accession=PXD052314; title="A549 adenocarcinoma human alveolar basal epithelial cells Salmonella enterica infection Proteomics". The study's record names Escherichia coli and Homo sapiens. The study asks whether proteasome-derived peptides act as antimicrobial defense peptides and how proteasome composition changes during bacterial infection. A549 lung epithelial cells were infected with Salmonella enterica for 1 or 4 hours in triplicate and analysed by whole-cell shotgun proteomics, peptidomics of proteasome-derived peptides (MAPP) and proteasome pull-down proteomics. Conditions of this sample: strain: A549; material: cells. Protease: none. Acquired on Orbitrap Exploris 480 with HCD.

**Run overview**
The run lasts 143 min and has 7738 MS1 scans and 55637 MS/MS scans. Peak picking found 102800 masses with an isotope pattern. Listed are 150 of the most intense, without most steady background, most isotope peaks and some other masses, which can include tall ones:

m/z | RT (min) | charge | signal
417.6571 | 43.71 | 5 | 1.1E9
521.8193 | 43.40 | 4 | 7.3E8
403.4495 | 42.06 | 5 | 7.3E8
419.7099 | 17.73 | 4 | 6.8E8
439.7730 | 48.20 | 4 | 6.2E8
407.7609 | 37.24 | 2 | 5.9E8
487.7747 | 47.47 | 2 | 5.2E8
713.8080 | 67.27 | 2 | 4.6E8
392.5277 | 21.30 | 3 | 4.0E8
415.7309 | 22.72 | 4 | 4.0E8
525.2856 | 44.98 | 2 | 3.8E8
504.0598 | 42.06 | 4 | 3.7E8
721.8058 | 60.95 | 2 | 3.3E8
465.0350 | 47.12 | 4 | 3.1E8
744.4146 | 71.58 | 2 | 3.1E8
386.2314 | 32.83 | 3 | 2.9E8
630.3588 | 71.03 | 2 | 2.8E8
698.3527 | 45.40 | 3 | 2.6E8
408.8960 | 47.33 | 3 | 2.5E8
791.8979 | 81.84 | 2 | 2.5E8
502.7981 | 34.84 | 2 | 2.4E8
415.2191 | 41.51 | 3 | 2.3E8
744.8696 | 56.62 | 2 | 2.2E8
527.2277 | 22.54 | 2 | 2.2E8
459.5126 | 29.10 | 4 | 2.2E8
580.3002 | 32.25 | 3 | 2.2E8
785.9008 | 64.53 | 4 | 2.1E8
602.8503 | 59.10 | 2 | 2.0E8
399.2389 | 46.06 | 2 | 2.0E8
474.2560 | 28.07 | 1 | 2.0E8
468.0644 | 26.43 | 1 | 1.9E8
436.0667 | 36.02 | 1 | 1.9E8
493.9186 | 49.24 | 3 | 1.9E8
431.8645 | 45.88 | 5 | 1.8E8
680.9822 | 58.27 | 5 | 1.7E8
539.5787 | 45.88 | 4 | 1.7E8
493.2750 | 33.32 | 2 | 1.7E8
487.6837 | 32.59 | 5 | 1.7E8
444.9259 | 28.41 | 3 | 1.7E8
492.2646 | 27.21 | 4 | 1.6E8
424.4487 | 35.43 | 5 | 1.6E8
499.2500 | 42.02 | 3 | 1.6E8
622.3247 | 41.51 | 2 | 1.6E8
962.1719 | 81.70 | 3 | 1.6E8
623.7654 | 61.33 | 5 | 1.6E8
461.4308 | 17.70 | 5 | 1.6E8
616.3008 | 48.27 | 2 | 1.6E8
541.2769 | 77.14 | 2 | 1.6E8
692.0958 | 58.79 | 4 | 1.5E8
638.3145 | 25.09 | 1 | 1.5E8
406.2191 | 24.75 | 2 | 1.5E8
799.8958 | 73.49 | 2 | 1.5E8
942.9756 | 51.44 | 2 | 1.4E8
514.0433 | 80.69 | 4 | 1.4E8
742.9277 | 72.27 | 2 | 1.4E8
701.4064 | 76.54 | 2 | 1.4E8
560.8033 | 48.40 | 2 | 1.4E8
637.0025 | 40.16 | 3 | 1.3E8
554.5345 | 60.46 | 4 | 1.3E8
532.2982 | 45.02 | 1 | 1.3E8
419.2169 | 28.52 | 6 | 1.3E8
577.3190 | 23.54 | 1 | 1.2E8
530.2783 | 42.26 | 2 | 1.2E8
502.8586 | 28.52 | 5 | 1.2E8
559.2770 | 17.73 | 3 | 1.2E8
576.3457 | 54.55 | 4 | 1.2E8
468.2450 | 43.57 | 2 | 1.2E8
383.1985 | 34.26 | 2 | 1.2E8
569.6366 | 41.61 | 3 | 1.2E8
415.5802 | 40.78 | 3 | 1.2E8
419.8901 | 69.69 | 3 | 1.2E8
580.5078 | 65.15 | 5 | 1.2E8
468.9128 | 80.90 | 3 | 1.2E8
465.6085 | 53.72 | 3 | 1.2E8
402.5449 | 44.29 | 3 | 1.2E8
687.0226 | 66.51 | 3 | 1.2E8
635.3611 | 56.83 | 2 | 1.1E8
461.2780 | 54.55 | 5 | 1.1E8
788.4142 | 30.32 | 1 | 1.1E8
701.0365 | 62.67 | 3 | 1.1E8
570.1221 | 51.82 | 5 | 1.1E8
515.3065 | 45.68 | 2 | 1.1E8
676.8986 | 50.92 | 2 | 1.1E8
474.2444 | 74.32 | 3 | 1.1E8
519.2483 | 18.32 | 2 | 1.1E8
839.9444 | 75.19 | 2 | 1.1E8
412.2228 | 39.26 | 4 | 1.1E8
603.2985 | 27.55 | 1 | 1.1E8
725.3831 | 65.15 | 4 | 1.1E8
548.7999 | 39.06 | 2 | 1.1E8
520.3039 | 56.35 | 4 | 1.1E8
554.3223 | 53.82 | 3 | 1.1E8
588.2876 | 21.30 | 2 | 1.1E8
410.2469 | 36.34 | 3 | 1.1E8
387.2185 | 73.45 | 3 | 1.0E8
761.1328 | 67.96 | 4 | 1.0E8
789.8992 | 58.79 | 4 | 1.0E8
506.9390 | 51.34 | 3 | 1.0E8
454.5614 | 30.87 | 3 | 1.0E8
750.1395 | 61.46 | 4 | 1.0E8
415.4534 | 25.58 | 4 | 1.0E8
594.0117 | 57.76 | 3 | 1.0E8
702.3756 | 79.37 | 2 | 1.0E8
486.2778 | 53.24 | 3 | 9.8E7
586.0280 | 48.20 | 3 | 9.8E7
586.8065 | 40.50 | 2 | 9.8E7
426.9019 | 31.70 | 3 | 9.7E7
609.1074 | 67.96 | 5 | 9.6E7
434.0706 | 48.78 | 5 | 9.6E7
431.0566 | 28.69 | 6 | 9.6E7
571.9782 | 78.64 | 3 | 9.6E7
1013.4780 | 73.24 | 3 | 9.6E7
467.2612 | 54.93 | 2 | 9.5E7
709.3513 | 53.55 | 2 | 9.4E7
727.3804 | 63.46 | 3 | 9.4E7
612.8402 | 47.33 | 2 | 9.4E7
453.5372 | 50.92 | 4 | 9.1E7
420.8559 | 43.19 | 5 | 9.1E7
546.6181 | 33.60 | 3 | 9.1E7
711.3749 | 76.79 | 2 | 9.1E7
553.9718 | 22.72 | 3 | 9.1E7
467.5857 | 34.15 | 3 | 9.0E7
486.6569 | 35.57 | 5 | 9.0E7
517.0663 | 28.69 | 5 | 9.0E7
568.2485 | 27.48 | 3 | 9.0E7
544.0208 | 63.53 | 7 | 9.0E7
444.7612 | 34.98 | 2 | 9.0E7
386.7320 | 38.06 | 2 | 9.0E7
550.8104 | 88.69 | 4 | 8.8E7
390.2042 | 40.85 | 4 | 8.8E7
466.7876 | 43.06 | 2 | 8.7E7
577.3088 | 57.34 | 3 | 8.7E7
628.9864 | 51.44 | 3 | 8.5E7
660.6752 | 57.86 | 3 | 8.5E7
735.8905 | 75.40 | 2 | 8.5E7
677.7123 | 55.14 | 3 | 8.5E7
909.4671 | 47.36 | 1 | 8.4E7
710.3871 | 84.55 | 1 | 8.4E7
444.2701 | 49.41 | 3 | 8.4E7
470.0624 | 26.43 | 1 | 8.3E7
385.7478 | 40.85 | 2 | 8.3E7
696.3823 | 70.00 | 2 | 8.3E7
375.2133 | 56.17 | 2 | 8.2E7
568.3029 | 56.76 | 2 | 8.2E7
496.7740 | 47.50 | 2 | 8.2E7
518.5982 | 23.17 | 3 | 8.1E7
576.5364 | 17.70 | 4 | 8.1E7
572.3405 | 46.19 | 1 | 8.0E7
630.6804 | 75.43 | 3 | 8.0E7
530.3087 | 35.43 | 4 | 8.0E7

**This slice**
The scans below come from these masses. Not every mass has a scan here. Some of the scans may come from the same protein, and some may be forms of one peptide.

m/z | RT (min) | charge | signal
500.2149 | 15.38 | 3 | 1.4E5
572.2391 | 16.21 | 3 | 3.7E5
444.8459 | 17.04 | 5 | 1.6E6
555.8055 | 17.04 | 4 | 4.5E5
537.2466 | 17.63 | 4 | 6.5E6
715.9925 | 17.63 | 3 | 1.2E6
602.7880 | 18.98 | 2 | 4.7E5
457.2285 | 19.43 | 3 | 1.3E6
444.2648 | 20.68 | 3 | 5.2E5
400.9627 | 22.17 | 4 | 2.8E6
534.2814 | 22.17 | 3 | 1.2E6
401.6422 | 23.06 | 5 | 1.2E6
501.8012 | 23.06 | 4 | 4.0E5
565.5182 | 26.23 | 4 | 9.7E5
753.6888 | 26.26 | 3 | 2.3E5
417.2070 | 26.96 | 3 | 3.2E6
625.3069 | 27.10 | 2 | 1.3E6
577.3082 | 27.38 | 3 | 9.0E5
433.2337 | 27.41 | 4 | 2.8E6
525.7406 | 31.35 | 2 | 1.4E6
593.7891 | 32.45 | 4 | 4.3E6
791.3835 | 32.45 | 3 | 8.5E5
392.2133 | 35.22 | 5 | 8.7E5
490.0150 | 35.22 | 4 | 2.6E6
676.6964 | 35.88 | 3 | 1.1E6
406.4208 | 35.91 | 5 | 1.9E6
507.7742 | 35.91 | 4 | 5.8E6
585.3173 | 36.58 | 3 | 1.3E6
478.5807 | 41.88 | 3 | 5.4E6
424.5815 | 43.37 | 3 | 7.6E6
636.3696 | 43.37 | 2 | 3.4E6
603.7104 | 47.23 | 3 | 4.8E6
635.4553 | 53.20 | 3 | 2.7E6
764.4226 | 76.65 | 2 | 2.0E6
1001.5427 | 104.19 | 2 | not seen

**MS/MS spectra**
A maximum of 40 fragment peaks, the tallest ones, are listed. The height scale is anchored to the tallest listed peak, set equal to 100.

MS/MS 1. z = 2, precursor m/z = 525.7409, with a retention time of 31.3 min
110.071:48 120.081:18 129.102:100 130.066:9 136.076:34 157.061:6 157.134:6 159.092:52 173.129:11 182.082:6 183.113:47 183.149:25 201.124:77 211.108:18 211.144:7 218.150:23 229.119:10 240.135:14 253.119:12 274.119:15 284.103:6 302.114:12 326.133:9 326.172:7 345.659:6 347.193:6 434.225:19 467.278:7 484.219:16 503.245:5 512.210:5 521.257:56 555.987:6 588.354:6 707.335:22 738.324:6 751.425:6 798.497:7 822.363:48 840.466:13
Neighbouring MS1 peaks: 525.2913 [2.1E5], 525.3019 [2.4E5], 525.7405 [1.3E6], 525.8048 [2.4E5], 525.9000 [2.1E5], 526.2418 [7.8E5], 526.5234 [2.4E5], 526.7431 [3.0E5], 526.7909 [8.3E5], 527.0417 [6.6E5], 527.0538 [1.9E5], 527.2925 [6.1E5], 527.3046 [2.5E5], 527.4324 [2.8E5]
Peaks accounted for: 159.09 = immonium W; 201.12 = a2; 211.11 = b2-H2O; 218.15 = y2; 229.12 = b2; 274.12 = internal-WS; 302.11 = internal-DW; 326.13 = b3-H2O; 345.66 = y6-NH3++; 347.19 = y3; 434.23 = y4; 503.25 = y5-H2O; 512.21 = b4-H2O; 521.26 = y5; 707.34 = y6; 822.36 = y7
ID: EVDWSSEKA - secure
Protein: SUMO-activating enzyme subunit 1 (SAE1, Q9UBE0)

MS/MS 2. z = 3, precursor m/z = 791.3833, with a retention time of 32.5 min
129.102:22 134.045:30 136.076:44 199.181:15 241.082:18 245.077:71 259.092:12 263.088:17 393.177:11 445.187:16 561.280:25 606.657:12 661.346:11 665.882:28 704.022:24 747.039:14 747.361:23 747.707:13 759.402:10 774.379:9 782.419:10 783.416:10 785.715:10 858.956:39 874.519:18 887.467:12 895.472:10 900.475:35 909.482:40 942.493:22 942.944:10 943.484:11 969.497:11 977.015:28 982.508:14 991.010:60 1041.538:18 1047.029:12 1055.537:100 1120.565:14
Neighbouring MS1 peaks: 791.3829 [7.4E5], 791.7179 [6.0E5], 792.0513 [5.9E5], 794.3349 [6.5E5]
Peaks accounted for: 134.05 = y1; 136.08 = immonium Y; 199.18 = a2; 241.08 = internal-EE-H2O; 245.08 = y2-H2O; 259.09 = internal-EE; 263.09 = y2; 665.88 = b11++; 785.72 = precursor-NH3+++; 858.96 = b15++; 874.52 = b7; 900.48 = b16-H2O++; 909.48 = b16++; 982.51 = b17-NH3++; 991.01 = b17++; 1047.03 = b18-NH3++; 1055.54 = b18++
ID: LLKFRTDKGRDPSSDTYEED - probable
Protein: SUMO-activating enzyme subunit 1 (SAE1, Q9UBE0)

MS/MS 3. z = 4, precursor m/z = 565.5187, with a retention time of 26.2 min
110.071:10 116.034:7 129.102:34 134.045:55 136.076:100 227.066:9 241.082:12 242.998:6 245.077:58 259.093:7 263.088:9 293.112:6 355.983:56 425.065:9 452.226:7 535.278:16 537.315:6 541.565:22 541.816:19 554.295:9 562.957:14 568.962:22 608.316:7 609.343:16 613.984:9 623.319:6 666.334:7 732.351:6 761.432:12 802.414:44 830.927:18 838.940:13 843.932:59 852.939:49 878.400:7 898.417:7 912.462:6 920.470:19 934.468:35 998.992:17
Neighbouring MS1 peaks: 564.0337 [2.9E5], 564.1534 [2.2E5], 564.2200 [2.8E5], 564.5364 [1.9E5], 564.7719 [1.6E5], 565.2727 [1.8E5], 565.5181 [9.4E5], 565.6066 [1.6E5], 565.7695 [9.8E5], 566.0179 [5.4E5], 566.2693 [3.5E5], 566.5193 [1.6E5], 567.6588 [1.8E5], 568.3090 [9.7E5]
Compared with scan 2, the neutral mass is about 113.08 Da lighter. Shared peaks include scan 2's y1 and y2. Moved by the same mass, divided by the ion's charge: scan 2's b7 to 761.43 (b6 here), b11++ to 609.34 (b10++ here), b15++ to 802.41 (b14++ here), b16++ to 852.94 (b15++ here), b17++ to 934.47 (b16++ here).
Peaks accounted for: 116.03 = y1-H2O; 134.05 = y1; 136.08 = immonium Y; 241.08 = internal-EE-H2O; 245.08 = y2-H2O; 259.09 = internal-EE; 263.09 = y2; 293.11 = internal-YE; 535.28 = b14+++; 568.96 = b15+++; 609.34 = b10++; 623.32 = b16+++; 666.33 = b17+++; 761.43 = b6; 802.41 = b14++; 843.93 = b15-H2O++; 852.94 = b15++; 934.47 = b16++; 998.99 = b17++
ID: LKFRTDKGRDPSSDTYEED - probable
Protein: SUMO-activating enzyme subunit 1 (SAE1, Q9UBE0)

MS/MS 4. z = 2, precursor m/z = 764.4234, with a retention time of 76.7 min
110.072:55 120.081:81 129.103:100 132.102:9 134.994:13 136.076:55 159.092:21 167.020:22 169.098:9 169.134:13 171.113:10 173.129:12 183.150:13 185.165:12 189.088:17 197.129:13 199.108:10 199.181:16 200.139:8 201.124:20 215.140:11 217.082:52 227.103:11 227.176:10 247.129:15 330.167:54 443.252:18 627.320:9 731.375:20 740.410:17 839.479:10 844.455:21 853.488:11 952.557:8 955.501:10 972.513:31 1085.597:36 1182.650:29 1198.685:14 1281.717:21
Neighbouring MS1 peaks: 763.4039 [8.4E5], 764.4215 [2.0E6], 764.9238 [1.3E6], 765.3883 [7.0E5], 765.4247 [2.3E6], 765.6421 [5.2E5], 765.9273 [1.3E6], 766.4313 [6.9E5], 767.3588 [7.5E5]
Peaks accounted for: 189.09 = a2; 217.08 = b2; 247.13 = y2; 330.17 = b3; 443.25 = b4; 731.38 = y6; 844.46 = y7; 972.51 = y8; 1085.60 = y9; 1182.65 = b10; 1198.69 = y10; 1281.72 = b11
ID: SELLLQIRNDVLD - secure
Protein: SUMO-activating enzyme subunit 1 (SAE1, Q9UBE0)

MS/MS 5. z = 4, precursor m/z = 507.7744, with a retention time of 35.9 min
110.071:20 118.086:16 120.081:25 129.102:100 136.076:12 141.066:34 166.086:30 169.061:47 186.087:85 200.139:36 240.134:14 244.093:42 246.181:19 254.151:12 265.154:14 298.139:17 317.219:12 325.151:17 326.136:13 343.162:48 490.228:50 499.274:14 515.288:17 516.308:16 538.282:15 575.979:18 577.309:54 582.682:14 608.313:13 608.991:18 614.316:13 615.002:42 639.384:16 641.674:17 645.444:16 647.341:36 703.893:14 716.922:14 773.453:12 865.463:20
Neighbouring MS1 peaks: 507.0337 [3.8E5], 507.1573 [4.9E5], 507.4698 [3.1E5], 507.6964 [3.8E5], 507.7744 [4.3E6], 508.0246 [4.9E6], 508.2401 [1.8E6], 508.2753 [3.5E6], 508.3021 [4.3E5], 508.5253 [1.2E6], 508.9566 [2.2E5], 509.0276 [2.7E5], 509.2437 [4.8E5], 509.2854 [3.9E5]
Peaks accounted for: 110.07 = immonium H; 118.09 = y1; 120.08 = immonium F; 169.06 = b2-NH3; 186.09 = b2; 200.14 = internal-AK; 246.18 = y2; 317.22 = y3; 515.29 = y13+++; 516.31 = y9++; 577.31 = y15+++; 615.00 = y16+++; 639.38 = y11++; 703.89 = y12++; 865.46 = y15++
ID: ANLGEHEFVEEKTKVAKV - secure
Protein: SUMO-activating enzyme subunit 1 (SAE1, Q9UBE0)

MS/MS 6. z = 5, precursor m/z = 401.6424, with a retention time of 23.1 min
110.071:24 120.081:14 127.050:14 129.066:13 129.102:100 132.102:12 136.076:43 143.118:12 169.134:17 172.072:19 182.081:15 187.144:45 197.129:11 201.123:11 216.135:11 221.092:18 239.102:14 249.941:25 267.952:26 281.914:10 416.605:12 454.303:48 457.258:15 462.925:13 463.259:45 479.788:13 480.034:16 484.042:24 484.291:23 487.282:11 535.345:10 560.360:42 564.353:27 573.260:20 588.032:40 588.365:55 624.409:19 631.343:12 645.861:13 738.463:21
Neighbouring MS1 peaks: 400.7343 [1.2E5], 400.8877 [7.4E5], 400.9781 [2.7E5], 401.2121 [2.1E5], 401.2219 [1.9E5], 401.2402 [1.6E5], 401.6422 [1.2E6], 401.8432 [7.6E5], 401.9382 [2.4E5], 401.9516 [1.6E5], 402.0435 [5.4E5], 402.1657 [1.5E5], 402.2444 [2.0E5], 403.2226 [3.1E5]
Peaks accounted for: 110.07 = immonium H; 129.07 = b2; 132.10 = y1; 416.61 = y10+++; 454.30 = y11+++; 535.35 = y13+++; 560.36 = y9++; 564.35 = y14+++; 588.03 = y15+++; 588.37 = y15+++ isotope; 624.41 = y10++; 738.46 = y12++
ID: AGNASKDLKVKRITPRHL - secure
Protein: Histone H2A.Z (H2AZ1, P0C0S5) (or a close relative)

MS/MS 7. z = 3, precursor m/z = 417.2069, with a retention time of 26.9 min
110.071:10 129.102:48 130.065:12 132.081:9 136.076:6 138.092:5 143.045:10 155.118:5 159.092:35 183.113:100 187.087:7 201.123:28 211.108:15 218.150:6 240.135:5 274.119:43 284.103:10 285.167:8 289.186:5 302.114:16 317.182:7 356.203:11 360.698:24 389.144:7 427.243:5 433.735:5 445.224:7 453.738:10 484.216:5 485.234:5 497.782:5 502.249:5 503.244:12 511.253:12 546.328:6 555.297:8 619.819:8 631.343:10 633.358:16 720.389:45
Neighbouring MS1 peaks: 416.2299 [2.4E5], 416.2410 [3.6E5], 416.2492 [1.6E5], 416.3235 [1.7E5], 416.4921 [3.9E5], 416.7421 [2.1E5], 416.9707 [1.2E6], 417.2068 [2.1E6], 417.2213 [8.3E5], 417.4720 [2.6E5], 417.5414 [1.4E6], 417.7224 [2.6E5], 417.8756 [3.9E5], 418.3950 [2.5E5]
Against scan 1, the neutral mass is about 199.13 Da heavier. Shared peaks include that scan's y2. Moved by the same mass: that scan's y3 to 546.33 (y5 here), y4 to 633.36 (y6 here), y5 to 720.39 (y7 here).
Peaks accounted for: 159.09 = immonium W; 201.12 = a2; 211.11 = b2-H2O; 218.15 = y2; 289.19 = y3; 317.18 = y6++; 360.70 = y7++; 389.14 = internal-DWS; 445.22 = y8-NH3++; 453.74 = y8++; 502.25 = y9-H2O++; 511.25 = y9++; 546.33 = y5; 633.36 = y6; 720.39 = y7
ID: EVDWSSEKAKA - secure
Protein: SUMO-activating enzyme subunit 1 (SAE1, Q9UBE0)

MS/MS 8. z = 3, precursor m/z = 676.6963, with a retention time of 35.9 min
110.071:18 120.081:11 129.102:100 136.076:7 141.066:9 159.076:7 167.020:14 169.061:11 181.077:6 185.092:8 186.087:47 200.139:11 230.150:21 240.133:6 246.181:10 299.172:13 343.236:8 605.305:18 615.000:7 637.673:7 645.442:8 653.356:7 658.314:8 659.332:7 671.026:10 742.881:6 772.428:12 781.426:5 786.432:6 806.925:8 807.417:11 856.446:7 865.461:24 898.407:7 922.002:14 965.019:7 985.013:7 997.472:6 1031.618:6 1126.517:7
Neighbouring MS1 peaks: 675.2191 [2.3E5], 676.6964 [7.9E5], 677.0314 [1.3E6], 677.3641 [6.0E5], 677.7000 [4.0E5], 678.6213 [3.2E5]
The same neutral mass as scan 5, in a different charge state and at about the same time. Recurring here: that scan's b2, y2, y15++ and y16+++.
Peaks accounted for: 110.07 = immonium H; 120.08 = immonium F; 169.06 = b2-NH3; 186.09 = b2; 200.14 = internal-AK; 230.15 = internal-KT; 246.18 = y2; 299.17 = b3; 615.00 = y16+++; 671.03 = precursor-NH3+++; 772.43 = y13++; 865.46 = y15++; 898.41 = b8; 922.00 = y16++; 997.47 = b9; 1031.62 = y9; 1126.52 = b10
ID: ANLGEHEFVEEKTKVAKV - secure
Protein: SUMO-activating enzyme subunit 1 (SAE1, Q9UBE0)

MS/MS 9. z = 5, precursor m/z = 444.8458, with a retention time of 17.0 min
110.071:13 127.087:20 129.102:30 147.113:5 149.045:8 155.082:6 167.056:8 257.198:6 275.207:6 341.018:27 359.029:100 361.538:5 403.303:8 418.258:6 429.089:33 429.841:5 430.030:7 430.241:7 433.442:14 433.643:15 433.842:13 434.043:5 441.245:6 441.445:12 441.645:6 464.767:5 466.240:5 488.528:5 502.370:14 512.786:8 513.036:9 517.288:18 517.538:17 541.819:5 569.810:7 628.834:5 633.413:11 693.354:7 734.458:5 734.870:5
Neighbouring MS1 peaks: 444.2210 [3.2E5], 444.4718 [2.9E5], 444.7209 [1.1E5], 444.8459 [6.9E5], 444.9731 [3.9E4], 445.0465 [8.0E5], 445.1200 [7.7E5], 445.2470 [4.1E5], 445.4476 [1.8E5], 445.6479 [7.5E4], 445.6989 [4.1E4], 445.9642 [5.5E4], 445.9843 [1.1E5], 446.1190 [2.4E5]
Peaks accounted for: 127.09 = a2; 129.10 = y1-H2O; 147.11 = y1; 155.08 = b2; 257.20 = y2-H2O; 275.21 = y2; 361.54 = b10+++; 403.30 = y3; 418.26 = y7++; 433.44 = y19^5; 433.64 = y19^5 isotope; 433.84 = y19^5 2nd isotope; 434.04 = y19^5 3rd isotope; 441.25 = precursor-H2O^5; 441.45 = precursor-NH3^5; 441.65 = precursor-NH3^5 isotope; 502.37 = y4; 517.29 = y9-H2O++; 569.81 = y10++; 628.83 = b12++; 633.41 = y5; 693.35 = b13++; 734.46 = y6; 734.87 = b14-H2O++
ID: GPDTKRAKLDSSETTMVKKK - secure
Protein: SUMO-activating enzyme subunit 1 (SAE1, Q9UBE0)

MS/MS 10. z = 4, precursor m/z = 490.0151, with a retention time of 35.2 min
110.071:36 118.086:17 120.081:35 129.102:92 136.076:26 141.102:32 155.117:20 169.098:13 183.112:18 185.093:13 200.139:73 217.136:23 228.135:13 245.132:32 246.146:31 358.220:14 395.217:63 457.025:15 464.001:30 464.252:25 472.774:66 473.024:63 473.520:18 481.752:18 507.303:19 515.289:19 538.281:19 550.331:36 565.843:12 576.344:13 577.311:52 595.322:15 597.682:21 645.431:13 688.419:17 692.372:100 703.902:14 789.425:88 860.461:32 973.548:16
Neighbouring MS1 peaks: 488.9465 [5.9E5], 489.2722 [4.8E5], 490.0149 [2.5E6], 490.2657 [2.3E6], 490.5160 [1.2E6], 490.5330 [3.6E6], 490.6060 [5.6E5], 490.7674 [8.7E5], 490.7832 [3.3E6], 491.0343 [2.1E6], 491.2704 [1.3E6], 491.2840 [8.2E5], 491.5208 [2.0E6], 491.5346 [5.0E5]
Compared with scan 5, this peptide measures about 71.04 Da lighter. Recurring here: scan 5's y1, y12++, y13+++ and y15+++.
Peaks accounted for: 110.07 = immonium H; 118.09 = y1; 120.08 = immonium F; 200.14 = a2; 228.14 = b2; 507.30 = y9-H2O++; 515.29 = y13+++; 565.84 = y10++; 577.31 = y15+++; 645.43 = y6; 703.90 = y12++
ID: NLGEHEFVEEKTKVAKV - probable
Protein: SUMO-activating enzyme subunit 1 (SAE1, Q9UBE0)
Likely also present: APSTM[Oxidation]KIKIIAPPERKY, 4+, precursor 490.53. Ions: 169.10 = b2; 595.32 = y4; 692.37 = y5; 789.43 = y6; 860.46 = y7; 973.55 = y8

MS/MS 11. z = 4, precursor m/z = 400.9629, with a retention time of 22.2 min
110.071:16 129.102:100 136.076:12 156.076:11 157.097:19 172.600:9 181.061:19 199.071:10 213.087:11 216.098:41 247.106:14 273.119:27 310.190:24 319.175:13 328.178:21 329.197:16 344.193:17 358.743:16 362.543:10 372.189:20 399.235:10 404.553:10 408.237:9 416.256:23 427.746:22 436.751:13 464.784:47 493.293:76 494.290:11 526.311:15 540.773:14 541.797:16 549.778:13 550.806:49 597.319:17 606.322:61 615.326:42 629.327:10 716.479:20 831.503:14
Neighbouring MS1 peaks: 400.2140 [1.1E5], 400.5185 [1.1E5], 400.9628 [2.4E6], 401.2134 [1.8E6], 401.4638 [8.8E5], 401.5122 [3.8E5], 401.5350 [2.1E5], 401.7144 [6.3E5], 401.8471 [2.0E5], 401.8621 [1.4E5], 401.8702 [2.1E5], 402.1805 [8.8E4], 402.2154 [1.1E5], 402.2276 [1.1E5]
Peaks accounted for: 129.10 = internal-GV-CO; 157.10 = internal-GV; 199.07 = b2-NH3; 213.09 = internal-PD; 216.10 = b2; 273.12 = b3; 310.19 = y8+++; 329.20 = y9+++; 344.19 = a4; 358.74 = y6++; 372.19 = b4; 416.26 = y7++; 464.78 = y8++; 493.29 = y9++; 541.80 = y10-H2O++; 550.81 = y10++; 606.32 = y11-H2O++; 615.33 = y11++; 716.48 = y6; 831.50 = y7
ID: SQGVEDGPDTKRAKL - secure
Protein: SUMO-activating enzyme subunit 1 (SAE1, Q9UBE0)

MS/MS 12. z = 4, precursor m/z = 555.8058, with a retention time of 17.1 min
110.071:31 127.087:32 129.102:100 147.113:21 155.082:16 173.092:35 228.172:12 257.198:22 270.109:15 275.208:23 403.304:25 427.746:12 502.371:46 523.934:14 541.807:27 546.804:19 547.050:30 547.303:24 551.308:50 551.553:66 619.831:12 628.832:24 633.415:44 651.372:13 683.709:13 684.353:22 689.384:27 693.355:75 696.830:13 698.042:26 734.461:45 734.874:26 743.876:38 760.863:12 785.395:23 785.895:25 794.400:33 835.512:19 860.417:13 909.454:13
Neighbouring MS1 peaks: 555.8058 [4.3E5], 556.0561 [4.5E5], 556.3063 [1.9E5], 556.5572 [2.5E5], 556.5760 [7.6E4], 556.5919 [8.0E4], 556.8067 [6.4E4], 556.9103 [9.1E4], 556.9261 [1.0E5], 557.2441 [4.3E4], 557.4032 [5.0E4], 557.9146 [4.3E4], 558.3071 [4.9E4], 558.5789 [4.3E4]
The same neutral mass as scan 9, in a different charge state and at about the same time. Shared peaks include scan 9's b12++, b13++, y1, y2, y3, y4, y5 and y6.
Peaks accounted for: 127.09 = a2; 129.10 = y1-H2O; 147.11 = y1; 155.08 = b2; 228.17 = internal-VK; 257.20 = y2-H2O; 270.11 = b3; 275.21 = y2; 403.30 = y3; 427.75 = b8++; 502.37 = y4; 541.81 = b10++; 551.31 = precursor-H2O++++; 551.55 = precursor-NH3++++; 619.83 = b12-H2O++; 628.83 = b12++; 633.42 = y5; 684.35 = b13-H2O++; 689.38 = y18+++; 693.36 = b13++; 734.46 = y6; 734.87 = b14-H2O++; 743.88 = b14++; 785.40 = b15-H2O++; 785.90 = b15-NH3++; 794.40 = b15++; 835.51 = y7; 909.45 = b17++
ID: GPDTKRAKLDSSETTMVKKK - secure
Protein: SUMO-activating enzyme subunit 1 (SAE1, Q9UBE0)

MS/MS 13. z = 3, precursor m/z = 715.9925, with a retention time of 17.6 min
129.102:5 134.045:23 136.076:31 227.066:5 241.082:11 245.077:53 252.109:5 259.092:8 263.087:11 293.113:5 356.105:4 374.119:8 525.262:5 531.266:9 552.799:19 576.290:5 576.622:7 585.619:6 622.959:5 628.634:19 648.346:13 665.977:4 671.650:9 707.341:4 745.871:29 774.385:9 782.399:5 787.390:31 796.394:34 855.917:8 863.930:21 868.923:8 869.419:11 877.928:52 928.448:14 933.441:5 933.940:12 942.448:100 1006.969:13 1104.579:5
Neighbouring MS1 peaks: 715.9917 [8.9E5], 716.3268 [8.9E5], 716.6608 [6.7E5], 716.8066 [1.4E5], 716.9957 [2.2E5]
Against scan 3, the neutral mass is about 113.09 Da lighter. Recurring here: that scan's y1 and y2. Moved by the same mass, divided by the ion's charge: that scan's b6 to 648.35 (b5 here), b10++ to 552.80 (b9++ here), b14++ to 745.87 (b13++ here), b15++ to 796.39 (b14++ here), b16++ to 877.93 (b15++ here).
Peaks accounted for: 134.05 = y1; 136.08 = immonium Y; 241.08 = internal-EE-H2O; 245.08 = y2-H2O; 259.09 = internal-EE; 263.09 = y2; 293.11 = internal-YE; 374.12 = y3-H2O; 552.80 = b9++; 648.35 = b5; 745.87 = b13++; 787.39 = b14-H2O++; 796.39 = b14++; 868.92 = b15-H2O++; 869.42 = b15-NH3++; 877.93 = b15++; 933.44 = b16-H2O++; 933.94 = b16-NH3++; 942.45 = b16++; 1006.97 = b17++
ID: KFRTDKGRDPSSDTYEED - probable
Protein: SUMO-activating enzyme subunit 1 (SAE1, Q9UBE0)

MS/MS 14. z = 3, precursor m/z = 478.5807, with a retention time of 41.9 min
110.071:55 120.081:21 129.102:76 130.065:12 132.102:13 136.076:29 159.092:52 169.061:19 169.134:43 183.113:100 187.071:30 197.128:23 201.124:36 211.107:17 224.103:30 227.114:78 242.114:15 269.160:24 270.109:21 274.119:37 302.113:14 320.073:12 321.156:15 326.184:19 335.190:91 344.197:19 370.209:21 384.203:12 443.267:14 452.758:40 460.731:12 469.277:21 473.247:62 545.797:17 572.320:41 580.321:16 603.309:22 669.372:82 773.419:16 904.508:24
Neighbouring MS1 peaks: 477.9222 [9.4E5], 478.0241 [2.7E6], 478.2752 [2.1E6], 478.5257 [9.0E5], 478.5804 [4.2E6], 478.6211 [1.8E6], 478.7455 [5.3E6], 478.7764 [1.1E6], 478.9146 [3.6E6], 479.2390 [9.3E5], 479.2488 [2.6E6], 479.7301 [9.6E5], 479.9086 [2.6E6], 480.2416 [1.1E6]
Relative to scan 7, the neutral mass is about 184.12 Da heavier. Shifted by that mass, divided by the ion's charge: scan 7's y7 to 904.51 (y9 here), y7++ to 452.76 (y9++ here), y8++ to 545.80 (y10++ here), y9++ to 603.31 (y11++ here).
Peaks accounted for: 132.10 = y1; 159.09 = immonium W; 201.12 = a2; 211.11 = b2-H2O; 452.76 = y9++; 545.80 = y10++; 603.31 = y11++; 904.51 = y9
ID: EVDWSSEKAKAAL - probable
Protein: SUMO-activating enzyme subunit 1 (SAE1, Q9UBE0)
Likely also present: EGTPVFVHA, 2+, precursor 478.75. Ions: 187.07 = b2; 227.11 = y2; 326.18 = y3; 473.25 = y4; 572.32 = y5; 669.37 = y6

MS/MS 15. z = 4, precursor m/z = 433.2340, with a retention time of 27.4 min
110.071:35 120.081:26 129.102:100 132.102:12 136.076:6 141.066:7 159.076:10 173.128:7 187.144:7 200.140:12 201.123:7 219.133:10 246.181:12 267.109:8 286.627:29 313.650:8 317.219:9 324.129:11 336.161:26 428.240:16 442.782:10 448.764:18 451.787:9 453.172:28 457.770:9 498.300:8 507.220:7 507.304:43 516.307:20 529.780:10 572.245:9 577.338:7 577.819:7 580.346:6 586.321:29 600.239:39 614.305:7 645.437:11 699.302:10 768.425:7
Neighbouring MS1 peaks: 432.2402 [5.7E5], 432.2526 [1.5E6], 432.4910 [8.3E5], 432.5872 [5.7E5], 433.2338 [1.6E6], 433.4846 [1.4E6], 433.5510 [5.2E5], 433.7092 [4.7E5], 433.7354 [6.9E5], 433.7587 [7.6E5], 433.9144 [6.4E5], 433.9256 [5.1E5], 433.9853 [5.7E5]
Compared with scan 8, the neutral mass is about 298.16 Da lighter. The peaks in common include scan 8's y2. Shifted by that mass: scan 8's b8 to 600.24 (b5 here), b9 to 699.30 (b6 here).
Peaks accounted for: 110.07 = immonium H; 120.08 = immonium F; 159.08 = a2; 200.14 = internal-AK; 246.18 = y2; 267.11 = internal-EH; 317.22 = y3; 324.13 = b3; 442.78 = y8-H2O++; 451.79 = y8++; 453.17 = b4; 507.30 = y9-H2O++; 516.31 = y9++; 572.25 = a5; 600.24 = b5; 699.30 = b6
ID: GEHEFVEEKTKVAKV - secure
Protein: SUMO-activating enzyme subunit 1 (SAE1, Q9UBE0)

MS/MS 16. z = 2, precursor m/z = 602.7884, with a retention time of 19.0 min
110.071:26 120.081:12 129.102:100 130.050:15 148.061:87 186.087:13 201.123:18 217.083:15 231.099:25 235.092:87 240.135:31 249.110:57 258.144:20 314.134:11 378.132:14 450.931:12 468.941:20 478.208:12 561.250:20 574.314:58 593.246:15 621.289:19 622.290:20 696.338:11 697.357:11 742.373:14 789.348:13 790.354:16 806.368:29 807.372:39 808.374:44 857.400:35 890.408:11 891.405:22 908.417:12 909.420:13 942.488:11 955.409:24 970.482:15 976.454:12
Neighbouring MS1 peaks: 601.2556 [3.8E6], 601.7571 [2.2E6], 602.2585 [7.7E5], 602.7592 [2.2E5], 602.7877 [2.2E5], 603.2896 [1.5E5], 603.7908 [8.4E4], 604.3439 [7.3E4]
Peaks accounted for: 130.05 = y1-H2O; 148.06 = y1; 186.09 = internal-AGG; 201.12 = a2; 217.08 = y2-H2O; 235.09 = y2; 240.14 = internal-GIS-H2O; 258.14 = internal-GIS; 857.40 = b9; 942.49 = a10; 970.48 = b10; 976.45 = y10
ID: VEKEEAGGGISE - probable
Protein: SUMO-activating enzyme subunit 1 (SAE1, Q9UBE0)

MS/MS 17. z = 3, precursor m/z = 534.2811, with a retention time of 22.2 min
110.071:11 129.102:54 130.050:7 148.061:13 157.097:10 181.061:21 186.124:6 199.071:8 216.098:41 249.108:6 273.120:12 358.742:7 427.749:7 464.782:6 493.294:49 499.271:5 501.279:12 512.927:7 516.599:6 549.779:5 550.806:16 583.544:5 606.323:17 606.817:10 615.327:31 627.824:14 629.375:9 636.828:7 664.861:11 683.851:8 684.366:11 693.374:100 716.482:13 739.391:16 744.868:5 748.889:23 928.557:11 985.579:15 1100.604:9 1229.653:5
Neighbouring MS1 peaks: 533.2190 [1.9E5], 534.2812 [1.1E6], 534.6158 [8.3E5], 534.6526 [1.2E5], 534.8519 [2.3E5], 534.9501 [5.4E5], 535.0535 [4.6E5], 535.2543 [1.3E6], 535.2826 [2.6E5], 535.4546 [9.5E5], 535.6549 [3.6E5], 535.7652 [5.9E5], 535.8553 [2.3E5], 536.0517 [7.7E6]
The same neutral mass as scan 11, in a different charge state and at about the same time. The peaks in common include scan 11's b2, b3, y6, y6++, y8++, y9++, y10++ and y11++.
Peaks accounted for: 129.10 = internal-GV-CO; 157.10 = internal-GV; 199.07 = b2-NH3; 216.10 = b2; 273.12 = b3; 358.74 = y6++; 464.78 = y8++; 493.29 = y9++; 501.28 = internal-DTKR; 550.81 = y10++; 606.32 = y11-H2O++; 606.82 = y11-NH3++; 615.33 = y11++; 664.86 = y12++; 684.37 = y13-H2O++; 693.37 = y13++; 716.48 = y6; 748.89 = y14-NH3++; 928.56 = y8; 985.58 = y9; 1100.60 = y10; 1229.65 = y11
ID: SQGVEDGPDTKRAKL - secure
Protein: SUMO-activating enzyme subunit 1 (SAE1, Q9UBE0)

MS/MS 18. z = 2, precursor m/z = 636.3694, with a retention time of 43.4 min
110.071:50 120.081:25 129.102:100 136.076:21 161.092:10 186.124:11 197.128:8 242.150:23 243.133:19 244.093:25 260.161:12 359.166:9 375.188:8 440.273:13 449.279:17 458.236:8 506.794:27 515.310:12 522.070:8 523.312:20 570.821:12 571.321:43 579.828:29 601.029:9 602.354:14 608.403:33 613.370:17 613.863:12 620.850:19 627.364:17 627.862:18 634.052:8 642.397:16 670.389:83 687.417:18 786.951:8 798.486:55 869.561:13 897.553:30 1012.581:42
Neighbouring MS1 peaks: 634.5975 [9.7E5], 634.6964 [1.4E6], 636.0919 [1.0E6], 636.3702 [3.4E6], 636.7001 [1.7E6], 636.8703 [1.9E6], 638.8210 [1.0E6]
Peaks accounted for: 242.15 = y2-H2O; 243.13 = y2-NH3; 244.09 = internal-DQ; 260.16 = y2; 359.17 = b3; 375.19 = y3; 440.27 = b8-H2O++; 449.28 = b8++; 458.24 = b4; 506.79 = b9++; 570.82 = b10++; 571.32 = b5; 602.35 = y5; 627.36 = precursor-H2O++; 627.86 = precursor-NH3++; 642.40 = a6; 670.39 = b6; 798.49 = b7; 869.56 = a8; 897.55 = b8; 1012.58 = b9
ID: SRDVIVKVDQI - secure
Protein: SUMO-activating enzyme subunit 1 (SAE1, Q9UBE0)

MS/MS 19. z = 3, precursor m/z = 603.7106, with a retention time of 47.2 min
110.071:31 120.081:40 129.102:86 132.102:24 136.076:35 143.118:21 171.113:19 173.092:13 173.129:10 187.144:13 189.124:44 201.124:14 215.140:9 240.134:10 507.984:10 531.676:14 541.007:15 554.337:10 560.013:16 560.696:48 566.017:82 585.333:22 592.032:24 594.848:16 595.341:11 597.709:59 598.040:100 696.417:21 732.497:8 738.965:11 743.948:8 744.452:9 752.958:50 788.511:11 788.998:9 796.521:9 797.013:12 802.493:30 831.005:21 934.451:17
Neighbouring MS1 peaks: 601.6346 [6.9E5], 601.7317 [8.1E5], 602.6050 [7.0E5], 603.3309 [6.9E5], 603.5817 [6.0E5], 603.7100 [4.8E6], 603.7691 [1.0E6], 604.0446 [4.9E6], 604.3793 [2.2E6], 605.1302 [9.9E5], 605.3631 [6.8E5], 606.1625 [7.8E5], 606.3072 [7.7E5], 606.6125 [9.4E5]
Peaks accounted for: 132.10 = y1; 171.11 = y2-H2O; 173.09 = a2; 189.12 = y2; 560.70 = y15+++; 595.34 = b5-H2O; 597.71 = precursor-H2O+++; 598.04 = precursor-NH3+++; 696.42 = b12-NH3++; 752.96 = b13-NH3++; 796.52 = y14-NH3++; 802.49 = b14-NH3++; 831.01 = b15-NH3++
ID: EAQKRLRASRVLLVGL - uncertain
Protein: SUMO-activating enzyme subunit 1 (SAE1, Q9UBE0), if the peptide is right

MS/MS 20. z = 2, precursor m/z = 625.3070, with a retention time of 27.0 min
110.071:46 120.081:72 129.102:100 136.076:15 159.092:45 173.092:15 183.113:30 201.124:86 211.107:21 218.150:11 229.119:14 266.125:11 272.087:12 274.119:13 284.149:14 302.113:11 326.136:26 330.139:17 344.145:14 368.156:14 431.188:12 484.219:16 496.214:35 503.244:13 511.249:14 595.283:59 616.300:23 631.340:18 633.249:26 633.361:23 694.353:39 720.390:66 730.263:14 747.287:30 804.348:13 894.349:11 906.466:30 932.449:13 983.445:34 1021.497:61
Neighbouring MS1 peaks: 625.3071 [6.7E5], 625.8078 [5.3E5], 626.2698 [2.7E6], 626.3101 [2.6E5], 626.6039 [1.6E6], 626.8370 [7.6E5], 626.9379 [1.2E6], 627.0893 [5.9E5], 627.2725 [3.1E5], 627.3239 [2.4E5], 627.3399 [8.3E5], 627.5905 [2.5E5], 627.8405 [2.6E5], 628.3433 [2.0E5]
Same neutral mass as scan 7, at another charge and at about the same time. The peaks in common include scan 7's y2, y6, y7 and y9++.
Peaks accounted for: 159.09 = immonium W; 201.12 = a2; 211.11 = b2-H2O; 218.15 = y2; 229.12 = b2; 326.14 = b3-H2O; 344.15 = b3; 511.25 = y9++; 616.30 = precursor-H2O++; 633.36 = y6; 720.39 = y7; 906.47 = y8; 1021.50 = y9
ID: EVDWSSEKAKA - secure
Protein: SUMO-activating enzyme subunit 1 (SAE1, Q9UBE0)
Likely also present: TEHQVVSSDFNSDTHSS, 3+, precursor 626.27. Ions: 330.14 = y3; 368.16 = b3; 431.19 = y4; 496.21 = b4; 595.28 = b5; 633.25 = y6; 694.35 = b6; 747.29 = y7; 983.45 = b9

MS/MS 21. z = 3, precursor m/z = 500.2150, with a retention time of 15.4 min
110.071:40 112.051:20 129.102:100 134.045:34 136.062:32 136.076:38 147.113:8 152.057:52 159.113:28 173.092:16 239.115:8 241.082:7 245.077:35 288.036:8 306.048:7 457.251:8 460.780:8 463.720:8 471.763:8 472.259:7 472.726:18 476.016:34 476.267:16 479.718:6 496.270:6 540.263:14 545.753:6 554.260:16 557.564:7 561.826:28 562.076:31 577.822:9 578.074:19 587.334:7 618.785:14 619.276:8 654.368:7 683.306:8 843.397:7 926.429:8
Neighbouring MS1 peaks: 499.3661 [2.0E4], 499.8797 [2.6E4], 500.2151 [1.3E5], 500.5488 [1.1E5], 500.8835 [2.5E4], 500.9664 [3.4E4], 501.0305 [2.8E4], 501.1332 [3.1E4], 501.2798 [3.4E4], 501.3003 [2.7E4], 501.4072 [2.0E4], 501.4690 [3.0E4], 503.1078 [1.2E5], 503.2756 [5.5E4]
Against scan 13, this peptide measures about 647.33 Da lighter. The peaks in common include scan 13's y1. Moved by the same mass, divided by the ion's charge: that scan's b14++ to 472.73 (b9++ here), b15++ to 554.26 (b10++ here), b16++ to 618.79 (b11++ here), b17++ to 683.31 (b12++ here).
Peaks accounted for: 134.05 = y1; 136.08 = immonium Y; 245.08 = y2-H2O; 457.25 = b4; 463.72 = b9-H2O++; 472.73 = b9++; 545.75 = b10-NH3++; 554.26 = b10++; 618.79 = b11++; 683.31 = b12++; 843.40 = b8; 926.43 = b9-H2O
ID: KGRDPSSDTYEED - secure
Protein: SUMO-activating enzyme subunit 1 (SAE1, Q9UBE0)

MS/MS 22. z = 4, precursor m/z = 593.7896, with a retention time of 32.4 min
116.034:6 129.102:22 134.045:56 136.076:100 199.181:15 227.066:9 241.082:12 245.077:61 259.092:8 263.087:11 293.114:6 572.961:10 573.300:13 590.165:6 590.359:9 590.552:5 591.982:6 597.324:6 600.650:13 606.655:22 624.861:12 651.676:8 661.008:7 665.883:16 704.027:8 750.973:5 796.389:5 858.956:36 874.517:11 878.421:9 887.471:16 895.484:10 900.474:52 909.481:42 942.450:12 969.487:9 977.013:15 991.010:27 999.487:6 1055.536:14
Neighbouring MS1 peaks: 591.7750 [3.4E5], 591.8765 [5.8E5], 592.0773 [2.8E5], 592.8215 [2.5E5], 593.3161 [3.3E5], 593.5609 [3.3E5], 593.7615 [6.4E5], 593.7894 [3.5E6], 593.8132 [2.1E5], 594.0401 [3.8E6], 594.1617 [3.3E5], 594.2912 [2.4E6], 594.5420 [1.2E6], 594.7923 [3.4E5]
Same neutral mass as scan 2, at another charge and at about the same time. Recurring here: scan 2's b7, b11++, b15++, b16++, b17++, b18++, y1 and y2.
Peaks accounted for: 116.03 = y1-H2O; 134.05 = y1; 136.08 = immonium Y; 199.18 = a2; 241.08 = internal-EE-H2O; 245.08 = y2-H2O; 259.09 = internal-EE; 263.09 = y2; 293.11 = internal-YE; 606.66 = b16+++; 661.01 = b17+++; 665.88 = b11++; 704.03 = b18+++; 858.96 = b15++; 874.52 = b7; 900.47 = b16-H2O++; 909.48 = b16++; 991.01 = b17++; 1055.54 = b18++
ID: LLKFRTDKGRDPSSDTYEED - probable
Protein: SUMO-activating enzyme subunit 1 (SAE1, Q9UBE0)

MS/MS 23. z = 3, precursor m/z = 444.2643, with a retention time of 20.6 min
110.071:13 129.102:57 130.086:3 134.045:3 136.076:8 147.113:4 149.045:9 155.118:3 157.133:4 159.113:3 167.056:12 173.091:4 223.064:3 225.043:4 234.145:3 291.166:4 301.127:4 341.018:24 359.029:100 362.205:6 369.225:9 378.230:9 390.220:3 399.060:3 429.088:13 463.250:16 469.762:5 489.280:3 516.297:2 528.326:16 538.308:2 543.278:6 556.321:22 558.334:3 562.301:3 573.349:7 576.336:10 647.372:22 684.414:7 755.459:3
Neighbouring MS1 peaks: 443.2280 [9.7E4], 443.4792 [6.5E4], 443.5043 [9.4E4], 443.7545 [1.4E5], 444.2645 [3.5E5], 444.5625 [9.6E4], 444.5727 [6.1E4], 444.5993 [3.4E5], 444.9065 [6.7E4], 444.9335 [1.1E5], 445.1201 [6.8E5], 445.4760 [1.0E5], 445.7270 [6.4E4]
Peaks accounted for: 129.10 = y1-H2O; 130.09 = y1-NH3; 147.11 = y1; 173.09 = y4-NH3++; 234.15 = y2; 291.17 = y3; 362.21 = y4; 369.23 = b8-H2O++; 378.23 = b8++; 463.25 = y5; 528.33 = a6; 538.31 = b6-H2O; 556.32 = b6; 576.34 = y6; 647.37 = y7; 684.41 = b7; 755.46 = b8
ID: ARAGSLKAITAGSK - secure
Protein: Endonuclease G, mitochondrial (ENDOG, Q14249)

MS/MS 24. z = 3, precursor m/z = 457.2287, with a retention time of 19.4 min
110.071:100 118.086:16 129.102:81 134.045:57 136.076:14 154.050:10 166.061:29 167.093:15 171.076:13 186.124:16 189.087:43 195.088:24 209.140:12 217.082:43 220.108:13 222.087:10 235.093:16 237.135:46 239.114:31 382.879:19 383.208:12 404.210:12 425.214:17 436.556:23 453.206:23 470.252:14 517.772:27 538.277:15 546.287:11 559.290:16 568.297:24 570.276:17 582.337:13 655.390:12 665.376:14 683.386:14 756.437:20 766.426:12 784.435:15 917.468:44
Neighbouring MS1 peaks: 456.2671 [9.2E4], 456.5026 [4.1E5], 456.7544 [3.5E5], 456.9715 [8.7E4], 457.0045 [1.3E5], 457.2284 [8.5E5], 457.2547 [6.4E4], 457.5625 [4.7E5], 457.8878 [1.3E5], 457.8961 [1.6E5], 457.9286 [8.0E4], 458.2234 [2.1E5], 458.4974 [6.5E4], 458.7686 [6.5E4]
Peaks accounted for: 110.07 = immonium H; 134.05 = y1; 189.09 = a2; 209.14 = internal-VH-CO; 217.08 = b2; 235.09 = y2; 237.14 = internal-VH; 425.21 = a4; 453.21 = b4; 517.77 = b9++; 559.29 = b10-H2O++; 568.30 = b10++; 582.34 = internal-PSRLQ; 683.39 = internal-PSRLQT; 917.47 = y8
ID: SEVHPSRLQTTD - probable
Protein: Signal transducer and activator of transcription 1-alpha/beta (STAT1, P42224)

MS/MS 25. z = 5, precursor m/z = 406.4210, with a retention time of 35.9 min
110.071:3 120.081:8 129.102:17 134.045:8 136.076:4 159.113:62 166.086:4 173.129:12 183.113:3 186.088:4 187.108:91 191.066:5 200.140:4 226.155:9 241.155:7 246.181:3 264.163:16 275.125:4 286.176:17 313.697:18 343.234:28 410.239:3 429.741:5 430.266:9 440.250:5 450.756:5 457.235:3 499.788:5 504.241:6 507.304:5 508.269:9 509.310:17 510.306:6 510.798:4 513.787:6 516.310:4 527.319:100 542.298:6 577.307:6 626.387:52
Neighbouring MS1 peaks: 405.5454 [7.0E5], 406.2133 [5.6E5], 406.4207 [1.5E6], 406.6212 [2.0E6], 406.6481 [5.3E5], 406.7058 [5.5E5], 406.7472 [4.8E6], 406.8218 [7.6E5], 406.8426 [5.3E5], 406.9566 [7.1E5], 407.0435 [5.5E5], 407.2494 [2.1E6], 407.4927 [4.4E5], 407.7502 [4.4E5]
The same neutral mass as scan 5, in a different charge state and at about the same time. The peaks in common include that scan's b2, y2, y9++ and y15+++.
Peaks accounted for: 110.07 = immonium H; 120.08 = immonium F; 159.11 = y3++; 186.09 = b2; 246.18 = y2; 507.30 = y9-H2O++; 516.31 = y9++; 577.31 = y15+++
ID: ANLGEHEFVEEKTKVAKV - probable
Protein: SUMO-activating enzyme subunit 1 (SAE1, Q9UBE0)

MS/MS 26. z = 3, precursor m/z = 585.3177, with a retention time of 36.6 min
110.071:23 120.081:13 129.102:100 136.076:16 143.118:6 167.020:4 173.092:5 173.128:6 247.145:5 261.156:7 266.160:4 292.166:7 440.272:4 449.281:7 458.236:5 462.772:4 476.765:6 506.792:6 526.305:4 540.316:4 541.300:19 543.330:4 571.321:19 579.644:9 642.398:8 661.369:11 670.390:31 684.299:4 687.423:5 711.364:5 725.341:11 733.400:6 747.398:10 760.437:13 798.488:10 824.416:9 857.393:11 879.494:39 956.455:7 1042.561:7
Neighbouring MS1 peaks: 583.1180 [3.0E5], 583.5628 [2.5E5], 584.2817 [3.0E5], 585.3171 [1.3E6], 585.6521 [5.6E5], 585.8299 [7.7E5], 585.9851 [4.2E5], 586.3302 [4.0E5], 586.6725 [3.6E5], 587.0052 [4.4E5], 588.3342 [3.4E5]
Relative to scan 18, the neutral mass is about 482.21 Da heavier. Recurring here: scan 18's b4, b5, b6, b7, b8++ and b9++. Shifted by that mass: scan 18's y3 to 857.39 (y7 here).
Peaks accounted for: 110.07 = immonium H; 261.16 = y2; 440.27 = b8-H2O++; 449.28 = b8++; 458.24 = b4; 506.79 = b9++; 571.32 = b5; 579.64 = precursor-NH3+++; 642.40 = a6; 670.39 = b6; 725.34 = y6-NH3; 747.40 = b13++; 798.49 = b7; 857.39 = y7; 956.46 = y8
ID: SRDVIVKVDQICHKN - secure
Protein: SUMO-activating enzyme subunit 1 (SAE1, Q9UBE0)

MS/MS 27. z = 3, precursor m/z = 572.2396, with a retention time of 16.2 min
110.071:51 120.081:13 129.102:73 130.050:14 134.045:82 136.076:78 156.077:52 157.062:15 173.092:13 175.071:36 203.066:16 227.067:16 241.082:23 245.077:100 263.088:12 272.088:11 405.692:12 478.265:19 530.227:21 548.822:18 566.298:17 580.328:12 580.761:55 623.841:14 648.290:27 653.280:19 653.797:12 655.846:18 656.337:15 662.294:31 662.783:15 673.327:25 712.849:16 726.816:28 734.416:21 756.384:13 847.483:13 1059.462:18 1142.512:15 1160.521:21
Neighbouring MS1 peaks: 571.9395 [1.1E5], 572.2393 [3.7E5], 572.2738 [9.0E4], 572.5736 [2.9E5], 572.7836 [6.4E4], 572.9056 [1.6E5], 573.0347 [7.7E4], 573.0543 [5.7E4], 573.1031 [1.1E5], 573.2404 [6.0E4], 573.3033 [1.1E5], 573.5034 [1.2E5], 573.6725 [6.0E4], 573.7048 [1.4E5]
Against scan 21, this peptide measures about 216.07 Da heavier. Shared peaks include scan 21's y1. Shifted by that mass, divided by the ion's charge: that scan's b4 to 673.33 (b6 here), b8 to 1059.46 (b10 here), b9++ to 580.76 (b11++ here), b10++ to 662.29 (b12++ here), b11++ to 726.82 (b13++ here).
Peaks accounted for: 134.05 = y1; 136.08 = immonium Y; 157.06 = internal-SS-H2O; 173.09 = b3++; 175.07 = internal-SS; 203.07 = internal-SD; 245.08 = y2-H2O; 263.09 = y2; 580.76 = b11++; 662.29 = b12++; 673.33 = b6; 726.82 = b13++; 1059.46 = b10; 1142.51 = b11-H2O; 1160.52 = b11
ID: TDKGRDPSSDTYEED - secure
Protein: SUMO-activating enzyme subunit 1 (SAE1, Q9UBE0)

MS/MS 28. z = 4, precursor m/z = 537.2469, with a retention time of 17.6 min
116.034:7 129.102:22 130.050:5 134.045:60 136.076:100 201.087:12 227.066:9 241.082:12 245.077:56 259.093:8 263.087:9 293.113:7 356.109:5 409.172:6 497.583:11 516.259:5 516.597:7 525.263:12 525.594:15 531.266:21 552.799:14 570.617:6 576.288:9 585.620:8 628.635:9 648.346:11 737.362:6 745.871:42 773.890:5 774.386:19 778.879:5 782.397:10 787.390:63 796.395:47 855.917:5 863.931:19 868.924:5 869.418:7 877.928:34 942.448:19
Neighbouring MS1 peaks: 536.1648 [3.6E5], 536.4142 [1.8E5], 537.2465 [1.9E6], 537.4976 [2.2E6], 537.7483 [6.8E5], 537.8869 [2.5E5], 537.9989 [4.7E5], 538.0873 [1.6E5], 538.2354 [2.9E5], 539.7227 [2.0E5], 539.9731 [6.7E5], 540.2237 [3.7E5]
Same neutral mass as scan 13, at another charge and at about the same time. Shared peaks include that scan's b5, b9++, b13++, b14++, b15++, b16++, y1 and y2.
Peaks accounted for: 116.03 = y1-H2O; 134.05 = y1; 136.08 = immonium Y; 241.08 = internal-EE-H2O; 245.08 = y2-H2O; 259.09 = internal-EE; 263.09 = y2; 293.11 = internal-YE; 497.58 = b13+++; 531.27 = b14+++; 552.80 = b9++; 585.62 = b15+++; 628.64 = b16+++; 648.35 = b5; 737.36 = b13-NH3++; 745.87 = b13++; 787.39 = b14-H2O++; 796.40 = b14++; 868.92 = b15-H2O++; 869.42 = b15-NH3++; 877.93 = b15++; 942.45 = b16++
ID: KFRTDKGRDPSSDTYEED - probable
Protein: SUMO-activating enzyme subunit 1 (SAE1, Q9UBE0)

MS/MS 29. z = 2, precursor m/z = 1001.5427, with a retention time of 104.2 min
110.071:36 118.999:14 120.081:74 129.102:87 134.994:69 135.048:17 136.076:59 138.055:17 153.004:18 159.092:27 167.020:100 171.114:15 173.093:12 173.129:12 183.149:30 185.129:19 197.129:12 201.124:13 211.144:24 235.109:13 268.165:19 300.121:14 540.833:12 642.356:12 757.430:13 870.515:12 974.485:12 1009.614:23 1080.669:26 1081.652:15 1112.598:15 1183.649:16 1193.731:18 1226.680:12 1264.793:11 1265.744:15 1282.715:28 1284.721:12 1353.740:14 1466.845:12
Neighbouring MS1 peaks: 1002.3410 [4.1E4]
Peaks accounted for: none
ID: unidentified

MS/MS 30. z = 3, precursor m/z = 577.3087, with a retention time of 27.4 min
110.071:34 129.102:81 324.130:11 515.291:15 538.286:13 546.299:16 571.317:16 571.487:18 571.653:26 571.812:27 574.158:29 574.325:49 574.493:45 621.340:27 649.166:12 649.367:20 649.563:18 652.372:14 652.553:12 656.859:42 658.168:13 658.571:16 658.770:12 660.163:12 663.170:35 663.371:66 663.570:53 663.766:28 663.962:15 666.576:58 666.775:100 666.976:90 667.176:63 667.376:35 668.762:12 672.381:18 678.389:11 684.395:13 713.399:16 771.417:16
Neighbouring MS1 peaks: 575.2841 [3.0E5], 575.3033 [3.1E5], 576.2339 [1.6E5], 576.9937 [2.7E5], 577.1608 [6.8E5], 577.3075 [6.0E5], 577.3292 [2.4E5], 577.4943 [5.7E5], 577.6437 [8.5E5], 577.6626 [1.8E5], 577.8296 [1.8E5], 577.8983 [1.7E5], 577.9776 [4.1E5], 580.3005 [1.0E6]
Peaks accounted for: 110.07 = immonium H; 324.13 = b3; 515.29 = y13+++; 571.32 = precursor-H2O+++; 571.65 = precursor-H2O+++ isotope
ID: GEHEFVEEKTKVAKV - uncertain
Protein: SUMO-activating enzyme subunit 1 (SAE1, Q9UBE0), if the peptide is right

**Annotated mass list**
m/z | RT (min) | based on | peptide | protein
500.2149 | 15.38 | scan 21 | KGRDPSSDTYEED | SAE1
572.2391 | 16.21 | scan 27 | TDKGRDPSSDTYEED | SAE1
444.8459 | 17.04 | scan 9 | GPDTKRAKLDSSETTMVKKK | SAE1
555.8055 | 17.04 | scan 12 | GPDTKRAKLDSSETTMVKKK | SAE1
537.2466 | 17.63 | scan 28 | KFRTDKGRDPSSDTYEED | SAE1
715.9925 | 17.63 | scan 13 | KFRTDKGRDPSSDTYEED | SAE1
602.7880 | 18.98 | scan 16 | VEKEEAGGGISE | SAE1
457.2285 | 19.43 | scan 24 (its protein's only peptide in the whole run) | SEVHPSRLQTTD | STAT1 (rests on one peptide)
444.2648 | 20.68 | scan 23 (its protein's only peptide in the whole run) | ARAGSLKAITAGSK | ENDOG (rests on one peptide)
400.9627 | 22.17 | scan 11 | SQGVEDGPDTKRAKL | SAE1
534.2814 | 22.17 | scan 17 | SQGVEDGPDTKRAKL | SAE1
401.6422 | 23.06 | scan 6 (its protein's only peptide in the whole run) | AGNASKDLKVKRITPRHL | H2AZ1 (or a close relative) (rests on one peptide)
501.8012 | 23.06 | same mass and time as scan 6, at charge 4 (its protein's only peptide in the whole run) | AGNASKDLKVKRITPRHL | H2AZ1 (or a close relative) (rests on one peptide)
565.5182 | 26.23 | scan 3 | LKFRTDKGRDPSSDTYEED | SAE1
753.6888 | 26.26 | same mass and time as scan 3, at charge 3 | LKFRTDKGRDPSSDTYEED | SAE1
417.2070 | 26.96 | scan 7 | EVDWSSEKAKA | SAE1
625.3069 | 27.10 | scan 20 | EVDWSSEKAKA | SAE1
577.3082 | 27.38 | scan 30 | GEHEFVEEKTKVAKV (uncertain) | SAE1, if the peptide is right
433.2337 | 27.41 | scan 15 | GEHEFVEEKTKVAKV | SAE1
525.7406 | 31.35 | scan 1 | EVDWSSEKA | SAE1
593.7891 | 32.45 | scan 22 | LLKFRTDKGRDPSSDTYEED | SAE1
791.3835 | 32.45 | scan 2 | LLKFRTDKGRDPSSDTYEED | SAE1
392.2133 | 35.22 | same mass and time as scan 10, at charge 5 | NLGEHEFVEEKTKVAKV | SAE1
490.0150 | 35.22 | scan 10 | NLGEHEFVEEKTKVAKV | SAE1
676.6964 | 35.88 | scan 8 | ANLGEHEFVEEKTKVAKV | SAE1
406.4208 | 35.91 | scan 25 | ANLGEHEFVEEKTKVAKV | SAE1
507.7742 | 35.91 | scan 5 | ANLGEHEFVEEKTKVAKV | SAE1
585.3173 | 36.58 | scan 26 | SRDVIVKVDQICHKN | SAE1
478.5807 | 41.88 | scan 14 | EVDWSSEKAKAAL | SAE1
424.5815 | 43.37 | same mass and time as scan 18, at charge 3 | SRDVIVKVDQI | SAE1
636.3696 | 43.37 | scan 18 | SRDVIVKVDQI | SAE1
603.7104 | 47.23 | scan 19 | EAQKRLRASRVLLVGL (uncertain) | SAE1, if the peptide is right
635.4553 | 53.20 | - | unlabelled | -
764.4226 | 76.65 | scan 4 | SELLLQIRNDVLD | SAE1
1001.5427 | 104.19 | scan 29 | unlabelled | -

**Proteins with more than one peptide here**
- Scans 1, 2, 3, 4, 5, 7, 8, 9, 10, 11, 12, 13, 14, 15, 16, 17, 18, 20, 21, 22, 25, 26, 27 and 28: 17 peptides of SUMO-activating enzyme subunit 1 (SAE1, Q9UBE0). These scans cover residues 2-13, 135-149, 167-210, 221-233 and 246-278 of its 346 residues. Scans 19 and 30 may belong here too.